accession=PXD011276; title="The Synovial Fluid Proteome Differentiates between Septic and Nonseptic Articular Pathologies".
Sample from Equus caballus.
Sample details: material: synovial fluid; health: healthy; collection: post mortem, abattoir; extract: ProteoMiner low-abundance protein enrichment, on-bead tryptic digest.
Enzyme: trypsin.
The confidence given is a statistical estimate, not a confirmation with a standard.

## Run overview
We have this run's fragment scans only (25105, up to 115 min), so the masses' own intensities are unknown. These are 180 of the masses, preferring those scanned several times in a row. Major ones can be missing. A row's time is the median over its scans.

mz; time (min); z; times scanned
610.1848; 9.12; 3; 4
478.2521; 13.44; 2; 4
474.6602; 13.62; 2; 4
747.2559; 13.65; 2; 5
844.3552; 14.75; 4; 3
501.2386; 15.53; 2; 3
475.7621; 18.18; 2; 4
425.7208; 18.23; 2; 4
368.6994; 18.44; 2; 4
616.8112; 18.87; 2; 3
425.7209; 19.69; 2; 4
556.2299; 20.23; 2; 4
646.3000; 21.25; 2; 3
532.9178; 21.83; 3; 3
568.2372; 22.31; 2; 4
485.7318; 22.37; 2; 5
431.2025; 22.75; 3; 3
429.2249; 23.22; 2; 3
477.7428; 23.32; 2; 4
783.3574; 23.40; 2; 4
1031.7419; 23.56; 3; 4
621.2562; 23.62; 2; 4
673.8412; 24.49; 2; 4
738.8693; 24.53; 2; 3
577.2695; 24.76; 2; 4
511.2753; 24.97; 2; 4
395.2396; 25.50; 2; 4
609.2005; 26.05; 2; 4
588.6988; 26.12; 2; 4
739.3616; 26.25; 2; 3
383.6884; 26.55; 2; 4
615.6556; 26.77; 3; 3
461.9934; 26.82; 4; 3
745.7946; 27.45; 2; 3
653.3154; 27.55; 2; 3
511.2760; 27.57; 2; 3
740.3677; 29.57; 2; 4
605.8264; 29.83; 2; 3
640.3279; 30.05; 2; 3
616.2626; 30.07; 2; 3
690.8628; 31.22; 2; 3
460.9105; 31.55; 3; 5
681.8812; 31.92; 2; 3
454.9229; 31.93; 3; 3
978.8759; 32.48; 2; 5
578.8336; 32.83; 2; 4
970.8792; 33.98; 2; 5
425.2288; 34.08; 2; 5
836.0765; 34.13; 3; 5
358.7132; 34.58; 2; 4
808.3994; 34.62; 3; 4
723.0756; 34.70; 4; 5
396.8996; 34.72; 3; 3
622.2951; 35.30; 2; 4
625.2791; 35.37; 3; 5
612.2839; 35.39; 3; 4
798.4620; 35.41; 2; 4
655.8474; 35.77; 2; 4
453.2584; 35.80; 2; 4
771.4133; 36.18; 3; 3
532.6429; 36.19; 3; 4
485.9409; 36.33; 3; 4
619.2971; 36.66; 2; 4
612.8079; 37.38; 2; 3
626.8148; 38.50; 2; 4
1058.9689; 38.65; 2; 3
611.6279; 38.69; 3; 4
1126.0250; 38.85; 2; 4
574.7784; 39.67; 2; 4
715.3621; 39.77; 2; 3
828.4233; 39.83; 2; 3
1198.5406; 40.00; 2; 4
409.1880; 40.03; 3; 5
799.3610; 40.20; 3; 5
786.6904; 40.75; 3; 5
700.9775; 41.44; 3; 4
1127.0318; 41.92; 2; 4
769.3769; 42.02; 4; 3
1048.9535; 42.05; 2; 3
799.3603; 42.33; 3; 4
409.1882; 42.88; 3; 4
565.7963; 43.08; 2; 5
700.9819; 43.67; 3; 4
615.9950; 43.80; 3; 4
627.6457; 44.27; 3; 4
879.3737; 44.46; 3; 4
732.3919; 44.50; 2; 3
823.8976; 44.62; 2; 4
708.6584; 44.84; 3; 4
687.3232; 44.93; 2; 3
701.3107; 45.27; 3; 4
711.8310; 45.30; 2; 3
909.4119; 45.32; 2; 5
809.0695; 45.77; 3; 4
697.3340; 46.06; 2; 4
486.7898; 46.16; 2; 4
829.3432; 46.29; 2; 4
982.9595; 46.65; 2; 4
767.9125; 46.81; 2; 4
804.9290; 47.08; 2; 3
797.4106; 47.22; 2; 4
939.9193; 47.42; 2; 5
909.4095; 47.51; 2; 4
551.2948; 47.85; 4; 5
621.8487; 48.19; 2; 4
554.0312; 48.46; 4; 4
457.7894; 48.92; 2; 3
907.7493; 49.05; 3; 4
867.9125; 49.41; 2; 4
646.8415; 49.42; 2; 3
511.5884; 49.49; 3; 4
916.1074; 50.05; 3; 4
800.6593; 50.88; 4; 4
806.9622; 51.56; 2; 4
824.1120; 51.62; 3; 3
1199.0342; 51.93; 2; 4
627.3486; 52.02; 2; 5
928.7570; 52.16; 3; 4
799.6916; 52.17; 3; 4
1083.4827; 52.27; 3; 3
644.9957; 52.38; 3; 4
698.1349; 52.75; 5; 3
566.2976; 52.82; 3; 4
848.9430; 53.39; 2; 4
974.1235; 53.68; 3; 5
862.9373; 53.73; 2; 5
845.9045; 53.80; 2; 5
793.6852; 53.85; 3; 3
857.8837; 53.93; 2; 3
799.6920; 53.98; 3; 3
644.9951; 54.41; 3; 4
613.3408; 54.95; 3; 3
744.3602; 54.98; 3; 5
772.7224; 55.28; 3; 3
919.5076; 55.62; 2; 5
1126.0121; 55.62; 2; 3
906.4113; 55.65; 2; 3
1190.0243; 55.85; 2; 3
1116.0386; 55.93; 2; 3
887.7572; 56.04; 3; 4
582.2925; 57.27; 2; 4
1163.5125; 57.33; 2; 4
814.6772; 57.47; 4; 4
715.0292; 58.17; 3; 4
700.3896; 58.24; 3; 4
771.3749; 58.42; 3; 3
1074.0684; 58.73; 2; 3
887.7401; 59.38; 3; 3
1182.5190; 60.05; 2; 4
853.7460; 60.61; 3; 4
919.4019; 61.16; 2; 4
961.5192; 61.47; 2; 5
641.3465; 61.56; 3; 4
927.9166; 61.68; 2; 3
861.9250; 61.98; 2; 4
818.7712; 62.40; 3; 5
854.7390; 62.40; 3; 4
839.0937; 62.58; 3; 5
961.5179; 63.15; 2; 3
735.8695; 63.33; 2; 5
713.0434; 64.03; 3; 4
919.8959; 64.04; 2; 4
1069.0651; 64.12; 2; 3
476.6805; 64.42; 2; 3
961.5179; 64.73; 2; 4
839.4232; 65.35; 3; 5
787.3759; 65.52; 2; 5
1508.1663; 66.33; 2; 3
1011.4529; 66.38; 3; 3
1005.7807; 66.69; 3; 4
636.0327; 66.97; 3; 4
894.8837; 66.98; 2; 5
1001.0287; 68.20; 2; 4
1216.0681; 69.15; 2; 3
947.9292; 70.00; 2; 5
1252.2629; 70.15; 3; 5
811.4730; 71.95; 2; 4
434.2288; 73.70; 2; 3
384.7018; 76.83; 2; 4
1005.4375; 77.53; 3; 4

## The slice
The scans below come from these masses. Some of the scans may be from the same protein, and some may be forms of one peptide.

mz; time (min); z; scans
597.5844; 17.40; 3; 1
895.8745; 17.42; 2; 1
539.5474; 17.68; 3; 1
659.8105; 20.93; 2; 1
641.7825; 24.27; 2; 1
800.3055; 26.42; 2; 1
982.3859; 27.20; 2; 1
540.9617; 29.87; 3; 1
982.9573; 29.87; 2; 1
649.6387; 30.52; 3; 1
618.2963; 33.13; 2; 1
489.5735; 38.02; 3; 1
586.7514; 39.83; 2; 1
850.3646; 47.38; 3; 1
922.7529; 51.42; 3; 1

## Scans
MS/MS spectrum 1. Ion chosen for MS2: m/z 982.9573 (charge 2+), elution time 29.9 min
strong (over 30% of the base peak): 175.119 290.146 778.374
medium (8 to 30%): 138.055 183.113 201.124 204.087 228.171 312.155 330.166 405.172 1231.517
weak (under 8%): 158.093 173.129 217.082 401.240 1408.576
Likeliest peptide: ISEVKEEQEDPYLN(deam)DR (strong, 90%)
Source protein: Fibulin-1 (FBLN1, A0A3Q2GXX5)
Fragment matches: 158.093 -> y1-NH3; 173.129 -> a2; 175.119 -> y1; 183.113 -> b2-H2O; 201.124 -> b2; 217.082 -> int. SE; 228.171 -> int. VK; 290.146 -> y2; 312.155 -> b3-H2O; 330.166 -> b3; 405.172 -> y3; 778.374 -> y6; 1408.576 -> y11

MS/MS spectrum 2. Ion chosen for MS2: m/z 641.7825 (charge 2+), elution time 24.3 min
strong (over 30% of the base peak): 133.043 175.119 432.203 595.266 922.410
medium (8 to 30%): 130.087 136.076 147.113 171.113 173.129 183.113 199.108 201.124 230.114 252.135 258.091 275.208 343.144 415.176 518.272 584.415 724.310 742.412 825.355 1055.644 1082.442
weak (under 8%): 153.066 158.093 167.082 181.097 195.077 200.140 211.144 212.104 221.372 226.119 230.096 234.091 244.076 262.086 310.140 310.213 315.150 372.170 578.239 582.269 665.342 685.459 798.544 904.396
Likeliest peptide: VTC(cam)PTEYPC(cam)R (very strong, 99%)
Source protein: Chordin like 2 (CHRDL2, A0A3Q2I865)
Fragment matches: 133.043 -> immonium C(cam); 136.076 -> immonium Y; 158.093 -> y1-NH3; 171.113 -> int. PT-CO; 173.129 -> a2; 175.119 -> y1; 181.097 -> int. PT-H2O; 183.113 -> b2-H2O; 199.108 -> int. PT; 201.124 -> b2; 230.096 -> int. C(cam)P-CO; 234.091 -> int. TC(cam)-CO; 244.076 -> int. TC(cam)-H2O; 258.091 -> int. C(cam)P; 262.086 -> int. TC(cam); 343.144 -> b3-H2O; 415.176 -> y3-NH3; 432.203 -> y3; 578.239 -> y4-NH3; 595.266 -> y4; 724.310 -> y5; 825.355 -> y6; 904.396 -> y7-H2O; 922.410 -> y7; 1082.442 -> y8

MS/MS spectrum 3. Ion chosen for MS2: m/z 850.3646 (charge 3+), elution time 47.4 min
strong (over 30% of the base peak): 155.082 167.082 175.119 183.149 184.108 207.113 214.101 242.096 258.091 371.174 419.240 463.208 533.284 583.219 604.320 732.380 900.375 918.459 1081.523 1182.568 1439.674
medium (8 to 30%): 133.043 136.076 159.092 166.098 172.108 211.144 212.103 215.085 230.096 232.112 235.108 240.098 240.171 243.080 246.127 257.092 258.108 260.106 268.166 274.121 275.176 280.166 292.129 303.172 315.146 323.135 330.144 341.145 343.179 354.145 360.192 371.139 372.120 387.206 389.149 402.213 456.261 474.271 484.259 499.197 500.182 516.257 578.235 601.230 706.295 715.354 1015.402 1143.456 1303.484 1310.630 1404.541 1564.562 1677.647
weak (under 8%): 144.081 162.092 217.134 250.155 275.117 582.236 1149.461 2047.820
Likeliest peptide: SFGPLPC(cam)ILC(cam)TC(cam)QDGHQDC(cam)QR (very strong, 99%)
Source protein: Chordin like 2 (CHRDL2, A0A3Q2I865)
Fragment matches: 133.043 -> immonium C(cam); 175.119 -> y1; 207.113 -> a2; 235.108 -> b2; 268.166 -> int. GPL; 274.121 -> b3-H2O; 292.129 -> b3; 371.174 -> b4-H2O; 387.206 -> int. C(cam)IL; 463.208 -> y3; 484.259 -> b5-H2O; 499.197 -> y8-H2O 2+; 578.235 -> y4; 706.295 -> y5; 900.375 -> y7; 1015.402 -> y8; 1143.456 -> y9; 1303.484 -> y10; 1404.541 -> y11; 1564.562 -> y12; 1677.647 -> y13; 2047.820 -> y16
Probable co-eluting peptide: QMEQTYWQANPFR [z=2] - 260.106 -> b2; 389.149 -> b3; 419.240 -> y3; 533.284 -> y4; 604.320 -> y5; 732.380 -> y6; 918.459 -> y7; 1081.523 -> y8; 1182.568 -> y9; 1310.630 -> y10; 1439.674 -> y11

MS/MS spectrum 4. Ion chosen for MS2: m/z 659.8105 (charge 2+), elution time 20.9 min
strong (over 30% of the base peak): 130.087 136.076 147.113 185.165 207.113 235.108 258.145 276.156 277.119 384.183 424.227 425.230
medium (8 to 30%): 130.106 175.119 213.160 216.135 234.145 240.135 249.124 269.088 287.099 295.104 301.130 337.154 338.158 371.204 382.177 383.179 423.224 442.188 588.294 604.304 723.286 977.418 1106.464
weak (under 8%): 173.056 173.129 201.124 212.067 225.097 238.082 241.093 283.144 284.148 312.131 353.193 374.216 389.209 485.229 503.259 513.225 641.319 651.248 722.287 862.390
Likeliest peptide: LVEDEETEAQR (strong, 90%)
Source protein: Chordin like 2 (CHRDL2, A0A3Q2I865)
Fragment matches: 175.119 -> y1; 185.165 -> a2; 213.160 -> b2; 374.216 -> y3; 503.259 -> y4; 604.304 -> y5; 862.390 -> y7; 977.418 -> y8; 1106.464 -> y9

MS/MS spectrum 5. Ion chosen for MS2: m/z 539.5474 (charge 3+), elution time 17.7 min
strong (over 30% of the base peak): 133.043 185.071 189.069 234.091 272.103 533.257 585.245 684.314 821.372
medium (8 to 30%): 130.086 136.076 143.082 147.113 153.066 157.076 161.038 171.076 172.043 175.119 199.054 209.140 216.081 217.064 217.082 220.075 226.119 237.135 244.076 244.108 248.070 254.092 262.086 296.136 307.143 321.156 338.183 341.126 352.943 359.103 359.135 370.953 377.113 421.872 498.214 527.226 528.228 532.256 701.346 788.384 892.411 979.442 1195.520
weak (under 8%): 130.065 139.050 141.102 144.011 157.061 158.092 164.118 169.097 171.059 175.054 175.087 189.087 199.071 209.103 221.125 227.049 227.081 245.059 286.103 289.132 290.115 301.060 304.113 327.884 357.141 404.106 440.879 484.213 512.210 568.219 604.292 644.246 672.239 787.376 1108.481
Likeliest peptide: C(cam)TC(cam)SESAHVSC(cam)YR (very strong, 99%)
Source protein: Chordin like 2 (CHRDL2, A0A3Q2I865)
Fragment matches: 133.043 -> a1; 136.076 -> immonium Y; 158.092 -> y1-NH3; 175.119 -> y1; 234.091 -> a2; 244.076 -> b2-H2O; 262.086 -> b2; 286.103 -> int. SES-H2O; 296.136 -> int. SAH; 304.113 -> int. SES; 321.156 -> y2-NH3; 338.183 -> y2; 359.103 -> int. C(cam)SE-H2O; 377.113 -> int. C(cam)SE; 404.106 -> b3-H2O; 498.214 -> y3; 568.219 -> y4-NH3; 585.245 -> y4; 684.314 -> y5; 821.372 -> y6; 892.411 -> y7; 979.442 -> y8; 1108.481 -> y9; 1195.520 -> y10

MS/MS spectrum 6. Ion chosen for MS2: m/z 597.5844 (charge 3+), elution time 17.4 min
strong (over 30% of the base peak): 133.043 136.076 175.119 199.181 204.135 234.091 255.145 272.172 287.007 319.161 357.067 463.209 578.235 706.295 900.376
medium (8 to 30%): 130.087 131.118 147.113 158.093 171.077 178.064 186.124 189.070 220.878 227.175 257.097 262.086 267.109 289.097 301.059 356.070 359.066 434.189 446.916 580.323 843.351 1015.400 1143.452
Compared with scan 3, the neutral mass is about 758.34 Da lighter. Recurring here: that scan's y1, y3, y4, y5, y7, y8 and y9.
Likeliest peptide: ILC(cam)TC(cam)QDGHQDC(cam)QR (very strong, 99%)
Source protein: Chordin like 2 (CHRDL2, A0A3Q2I865)
Fragment matches: 133.043 -> immonium C(cam); 158.093 -> y1-NH3; 175.119 -> y1; 199.181 -> a2; 227.175 -> b2; 463.209 -> y3; 578.235 -> y4; 706.295 -> y5; 843.351 -> y6; 900.376 -> y7; 1015.400 -> y8; 1143.452 -> y9

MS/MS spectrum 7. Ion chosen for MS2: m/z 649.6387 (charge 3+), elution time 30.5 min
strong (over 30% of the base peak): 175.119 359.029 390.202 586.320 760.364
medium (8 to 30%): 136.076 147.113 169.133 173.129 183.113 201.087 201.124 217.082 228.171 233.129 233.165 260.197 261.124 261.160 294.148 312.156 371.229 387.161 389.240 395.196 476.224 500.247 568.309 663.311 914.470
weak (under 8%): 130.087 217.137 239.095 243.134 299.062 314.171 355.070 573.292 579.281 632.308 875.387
Likeliest peptide: ISEVKEEQEDPYLN(-nh3)DR (weak, 40%)
Source protein: Fibulin-1 (FBLN1, A0A3Q2GXX5), if the peptide is right
Fragment matches: 136.076 -> immonium Y; 173.129 -> a2; 175.119 -> y1; 183.113 -> b2-H2O; 201.124 -> b2; 312.156 -> b3-H2O; 387.161 -> y3; 500.247 -> y4; 663.311 -> y5; 760.364 -> y6; 875.387 -> y7

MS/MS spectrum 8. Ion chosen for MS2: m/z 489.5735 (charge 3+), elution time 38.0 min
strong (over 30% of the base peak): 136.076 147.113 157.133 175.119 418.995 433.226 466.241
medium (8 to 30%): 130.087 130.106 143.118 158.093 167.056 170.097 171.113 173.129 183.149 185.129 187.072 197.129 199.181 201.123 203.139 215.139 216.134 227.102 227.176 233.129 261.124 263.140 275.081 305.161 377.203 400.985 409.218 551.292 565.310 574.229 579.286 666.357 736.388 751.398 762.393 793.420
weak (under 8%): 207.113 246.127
Likeliest peptide: LGENC(cam)INTVGSFR (very strong, 99%)
Source protein: Fibulin-1 (FBLN1, A0A3Q2GXX5)
Fragment matches: 143.118 -> a2; 158.093 -> y1-NH3; 171.113 -> b2; 175.119 -> y1; 305.161 -> y2-NH3; 409.218 -> y3; 466.241 -> y4; 565.310 -> y5; 574.229 -> b5; 666.357 -> y6; 762.393 -> y7-H2O

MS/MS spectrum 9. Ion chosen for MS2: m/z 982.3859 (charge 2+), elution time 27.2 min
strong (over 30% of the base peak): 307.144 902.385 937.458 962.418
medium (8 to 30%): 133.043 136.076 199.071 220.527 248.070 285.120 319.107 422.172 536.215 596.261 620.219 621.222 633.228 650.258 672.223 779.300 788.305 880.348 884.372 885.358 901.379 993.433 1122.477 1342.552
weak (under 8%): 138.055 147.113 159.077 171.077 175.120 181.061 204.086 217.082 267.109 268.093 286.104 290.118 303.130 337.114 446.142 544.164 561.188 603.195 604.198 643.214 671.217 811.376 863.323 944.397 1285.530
Likeliest peptide: ESSC(cam)GTGYELTENNDC(cam)K (very strong, 99%)
Source protein: Fibulin-1 (FBLN1, A0A3Q2GXX5)
Fragment matches: 133.043 -> immonium C(cam); 136.076 -> immonium Y; 147.113 -> y1; 199.071 -> b2-H2O; 217.082 -> b2; 286.104 -> b3-H2O; 290.118 -> y2-NH3; 307.144 -> y2; 319.107 -> int. C(cam)GT; 422.172 -> y3; 536.215 -> y4; 604.198 -> b6-H2O; 633.228 -> y5-NH3; 650.258 -> y5; 779.300 -> y6; 863.323 -> y7-NH3; 880.348 -> y7; 993.433 -> y8; 1122.477 -> y9; 1285.530 -> y10; 1342.552 -> y11

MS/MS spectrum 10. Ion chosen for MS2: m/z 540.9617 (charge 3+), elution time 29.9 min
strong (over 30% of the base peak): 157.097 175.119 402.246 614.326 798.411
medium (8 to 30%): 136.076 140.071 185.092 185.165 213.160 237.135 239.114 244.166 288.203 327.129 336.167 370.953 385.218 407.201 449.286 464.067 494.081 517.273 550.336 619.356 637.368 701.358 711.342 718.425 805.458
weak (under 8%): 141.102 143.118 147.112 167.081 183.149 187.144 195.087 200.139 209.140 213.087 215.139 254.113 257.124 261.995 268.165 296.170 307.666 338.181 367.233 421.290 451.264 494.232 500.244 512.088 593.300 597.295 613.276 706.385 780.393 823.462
Likeliest peptide: VLVHTSVSPSPDNLR (very strong, 99%)
Source protein: Chordin like 2 (CHRDL2, A0A3Q2I865)
Fragment matches: 157.097 -> int. SP-CO; 167.081 -> int. SP-H2O; 175.119 -> y1; 185.092 -> int. SP; 185.165 -> a2; 209.140 -> int. VH-CO; 213.087 -> int. PD; 213.160 -> b2; 237.135 -> int. VH; 239.114 -> int. HT; 288.203 -> y2; 307.666 -> y5 2+; 327.129 -> int. PDN; 338.181 -> int. VHT; 385.218 -> y3-NH3; 402.246 -> y3; 421.290 -> a4; 449.286 -> b4; 451.264 -> int. LVHT; 500.244 -> y4-NH3; 517.273 -> y4; 550.336 -> b5; 597.295 -> y5-NH3; 614.326 -> y5; 619.356 -> b6-H2O; 637.368 -> b6; 701.358 -> y6; 718.425 -> b7-H2O; 780.393 -> y7-H2O; 798.411 -> y7; 805.458 -> b8-H2O; 823.462 -> b8

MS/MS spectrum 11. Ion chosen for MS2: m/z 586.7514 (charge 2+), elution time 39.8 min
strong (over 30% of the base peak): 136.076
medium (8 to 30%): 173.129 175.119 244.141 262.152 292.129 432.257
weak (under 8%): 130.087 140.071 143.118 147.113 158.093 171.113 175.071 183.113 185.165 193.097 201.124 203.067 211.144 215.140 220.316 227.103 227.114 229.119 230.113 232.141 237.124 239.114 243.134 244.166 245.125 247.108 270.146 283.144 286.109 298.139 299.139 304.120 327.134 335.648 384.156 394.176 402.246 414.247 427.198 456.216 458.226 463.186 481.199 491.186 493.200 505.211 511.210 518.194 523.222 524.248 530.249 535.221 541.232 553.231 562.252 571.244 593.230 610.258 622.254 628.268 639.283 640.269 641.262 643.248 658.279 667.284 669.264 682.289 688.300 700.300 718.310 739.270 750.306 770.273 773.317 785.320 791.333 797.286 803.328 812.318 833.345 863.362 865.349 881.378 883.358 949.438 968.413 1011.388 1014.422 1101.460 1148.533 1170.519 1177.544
Likeliest peptide: AGYYFDGISR with an aluminium ion in place of three protons (+23.958 Da) (unlocalised) (strong, 90%)
Source protein: Fibulin-1 (FBLN1, A0A3Q2GXX5)
Fragment matches: 136.076 -> immonium Y; 143.118 -> int. GI-CO; 158.093 -> y1-NH3; 171.113 -> int. GI; 173.129 -> int. IS-CO; 175.119 -> y1; 183.113 -> int. IS-H2O; 201.124 -> int. IS; 244.141 -> y2-H2O; 245.125 -> y2-NH3; 262.152 -> y2; 292.129 -> b3; 299.139 -> int. YY-CO; 327.134 -> int. YY; 384.156 -> int. GYY; 414.247 -> y4-H2O; 432.257 -> y4; 553.231 -> y5-H2O; 571.244 -> y5; 700.300 -> y6-H2O; 718.310 -> y6; 863.362 -> y7-H2O; 881.378 -> y7; 1101.460 -> y9

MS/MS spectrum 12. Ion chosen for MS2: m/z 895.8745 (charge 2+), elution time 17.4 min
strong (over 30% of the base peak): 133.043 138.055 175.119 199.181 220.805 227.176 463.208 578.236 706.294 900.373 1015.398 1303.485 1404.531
The same neutral mass as scan 6, in a different charge state and at about the same time. Recurring here: scan 6's b2, y1, y3, y4, y5, y7 and y8.
Likeliest peptide: ILC(cam)TC(cam)QDGHQDC(cam)QR (very strong, 99%)
Source protein: Chordin like 2 (CHRDL2, A0A3Q2I865)
Fragment matches: 133.043 -> immonium C(cam); 175.119 -> y1; 199.181 -> a2; 227.176 -> b2; 463.208 -> y3; 578.236 -> y4; 706.294 -> y5; 900.373 -> y7; 1015.398 -> y8; 1303.485 -> y10; 1404.531 -> y11

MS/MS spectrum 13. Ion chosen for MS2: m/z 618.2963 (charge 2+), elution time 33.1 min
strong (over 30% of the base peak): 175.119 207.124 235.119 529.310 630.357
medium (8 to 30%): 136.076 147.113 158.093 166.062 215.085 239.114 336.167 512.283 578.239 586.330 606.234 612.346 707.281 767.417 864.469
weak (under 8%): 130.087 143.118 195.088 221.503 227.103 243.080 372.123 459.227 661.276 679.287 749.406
Likeliest peptide: C(pyrocam)VEPHTPSGLR (moderate, 75%)
Source protein: Chordin like 2 (CHRDL2, A0A3Q2I865), if the peptide is right
Fragment matches: 158.093 -> y1-NH3; 175.119 -> y1; 207.124 -> int. PH-CO; 215.085 -> a2; 227.103 -> int. EP; 235.119 -> int. PH; 239.114 -> int. HT; 243.080 -> b2; 336.167 -> int. PHT; 372.123 -> b3; 512.283 -> y5-NH3; 529.310 -> y5; 578.239 -> a5; 606.234 -> b5; 612.346 -> y6-H2O; 630.357 -> y6; 679.287 -> a6; 707.281 -> b6; 749.406 -> y7-H2O; 767.417 -> y7; 864.469 -> y8

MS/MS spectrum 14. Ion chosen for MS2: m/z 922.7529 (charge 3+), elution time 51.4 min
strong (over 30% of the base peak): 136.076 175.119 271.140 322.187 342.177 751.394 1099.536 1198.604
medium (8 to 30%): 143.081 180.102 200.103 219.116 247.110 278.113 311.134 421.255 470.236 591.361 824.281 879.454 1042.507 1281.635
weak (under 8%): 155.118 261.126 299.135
Likeliest peptide: AAQAQGQSC(cam)EYNLM(ox)VGYQC(cam)GLVFR (very strong, 99%)
Source protein: Fibulin-1 (FBLN1, A0A3Q2GXX5)
Fragment matches: 136.076 -> immonium Y; 143.081 -> b2; 175.119 -> y1; 200.103 -> int. AQ; 219.116 -> int. M(ox)V-CO; 247.110 -> int. M(ox)V; 261.126 -> int. LM(ox); 271.140 -> b3; 278.113 -> int. YN; 322.187 -> y2; 342.177 -> b4; 421.255 -> y3; 470.236 -> b5; 591.361 -> y5; 751.394 -> y6; 879.454 -> y7; 1042.507 -> y8; 1099.536 -> y9; 1198.604 -> y10; 1281.635 -> y11-CH4SO

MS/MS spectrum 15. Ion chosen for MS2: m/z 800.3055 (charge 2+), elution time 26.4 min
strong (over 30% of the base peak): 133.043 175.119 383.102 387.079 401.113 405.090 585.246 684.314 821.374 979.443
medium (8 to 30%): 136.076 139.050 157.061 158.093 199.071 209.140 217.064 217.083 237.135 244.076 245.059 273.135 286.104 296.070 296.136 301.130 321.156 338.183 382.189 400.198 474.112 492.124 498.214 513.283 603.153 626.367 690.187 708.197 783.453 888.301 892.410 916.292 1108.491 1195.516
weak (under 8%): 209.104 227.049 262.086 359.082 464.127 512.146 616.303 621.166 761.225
Compared with scan 5, the neutral mass is about 17.02 Da lighter. Recurring here: scan 5's y3, y4, y5, y6, y7, y8, y9 and y10. Shifted by that mass: that scan's b2 to 245.059.
Likeliest peptide: C(pyrocam)TC(cam)SESAHVSC(cam)YR (moderate, 75%)
Source protein: Chordin like 2 (CHRDL2, A0A3Q2I865), if the peptide is right
Fragment matches: 133.043 -> immonium C(cam); 136.076 -> immonium Y; 158.093 -> y1-NH3; 175.119 -> y1; 199.071 -> int. SE-H2O; 209.104 -> int. AH; 209.140 -> int. HV-CO; 217.064 -> a2; 217.083 -> int. SE; 227.049 -> b2-H2O; 237.135 -> int. HV; 244.076 -> int. TC(cam)-H2O; 245.059 -> b2; 262.086 -> int. TC(cam); 296.136 -> int. SAH; 321.156 -> y2-NH3; 338.183 -> y2; 387.079 -> b3-H2O; 405.090 -> b3; 464.127 -> a4; 474.112 -> b4-H2O; 492.124 -> b4; 498.214 -> y3; 585.246 -> y4; 603.153 -> b5-H2O; 621.166 -> b5; 684.314 -> y5; 690.187 -> b6-H2O; 708.197 -> b6; 761.225 -> b7-H2O; 821.374 -> y6; 888.301 -> a8; 892.410 -> y7; 916.292 -> b8; 979.443 -> y8; 1108.491 -> y9; 1195.516 -> y10

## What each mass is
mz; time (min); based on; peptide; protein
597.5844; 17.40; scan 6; ILC(cam)TC(cam)QDGHQDC(cam)QR; CHRDL2
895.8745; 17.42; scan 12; ILC(cam)TC(cam)QDGHQDC(cam)QR; CHRDL2
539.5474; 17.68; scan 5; C(cam)TC(cam)SESAHVSC(cam)YR; CHRDL2
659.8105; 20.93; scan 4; LVEDEETEAQR; CHRDL2
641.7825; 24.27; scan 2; VTC(cam)PTEYPC(cam)R; CHRDL2
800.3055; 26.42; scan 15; C(pyrocam)TC(cam)SESAHVSC(cam)YR (uncertain); CHRDL2, if the peptide is right
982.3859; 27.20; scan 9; ESSC(cam)GTGYELTENNDC(cam)K; FBLN1
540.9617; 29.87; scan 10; VLVHTSVSPSPDNLR; CHRDL2
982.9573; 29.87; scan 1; ISEVKEEQEDPYLN(deam)DR; FBLN1
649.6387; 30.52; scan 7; ISEVKEEQEDPYLN(-nh3)DR (only a guess); FBLN1, if the peptide is right
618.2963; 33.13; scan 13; C(pyrocam)VEPHTPSGLR (uncertain); CHRDL2, if the peptide is right
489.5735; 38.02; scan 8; LGENC(cam)INTVGSFR; FBLN1
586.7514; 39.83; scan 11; AGYYFDGISR with an aluminium ion in place of three protons (+23.958 Da) (unlocalised); FBLN1
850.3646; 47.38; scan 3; SFGPLPC(cam)ILC(cam)TC(cam)QDGHQDC(cam)QR; CHRDL2
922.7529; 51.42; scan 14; AAQAQGQSC(cam)EYNLM(ox)VGYQC(cam)GLVFR; FBLN1

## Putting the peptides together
- Scans 1, 8, 9, 11 and 14: 5 peptides of Fibulin-1 (FBLN1, A0A3Q2GXX5). These scans cover residues 117-140, 166-181, 231-243, 247-263 and 388-397 of its 705 residues. Scan 7 may belong here too.
- Scans 2, 3, 4, 5, 6, 10 and 12: 6 peptides of Chordin like 2 (CHRDL2, A0A3Q2I865). These scans cover residues 61-73, 271-301, 338-352 and 371-381 of its 481 residues. Scans 13 and 15 may belong here too.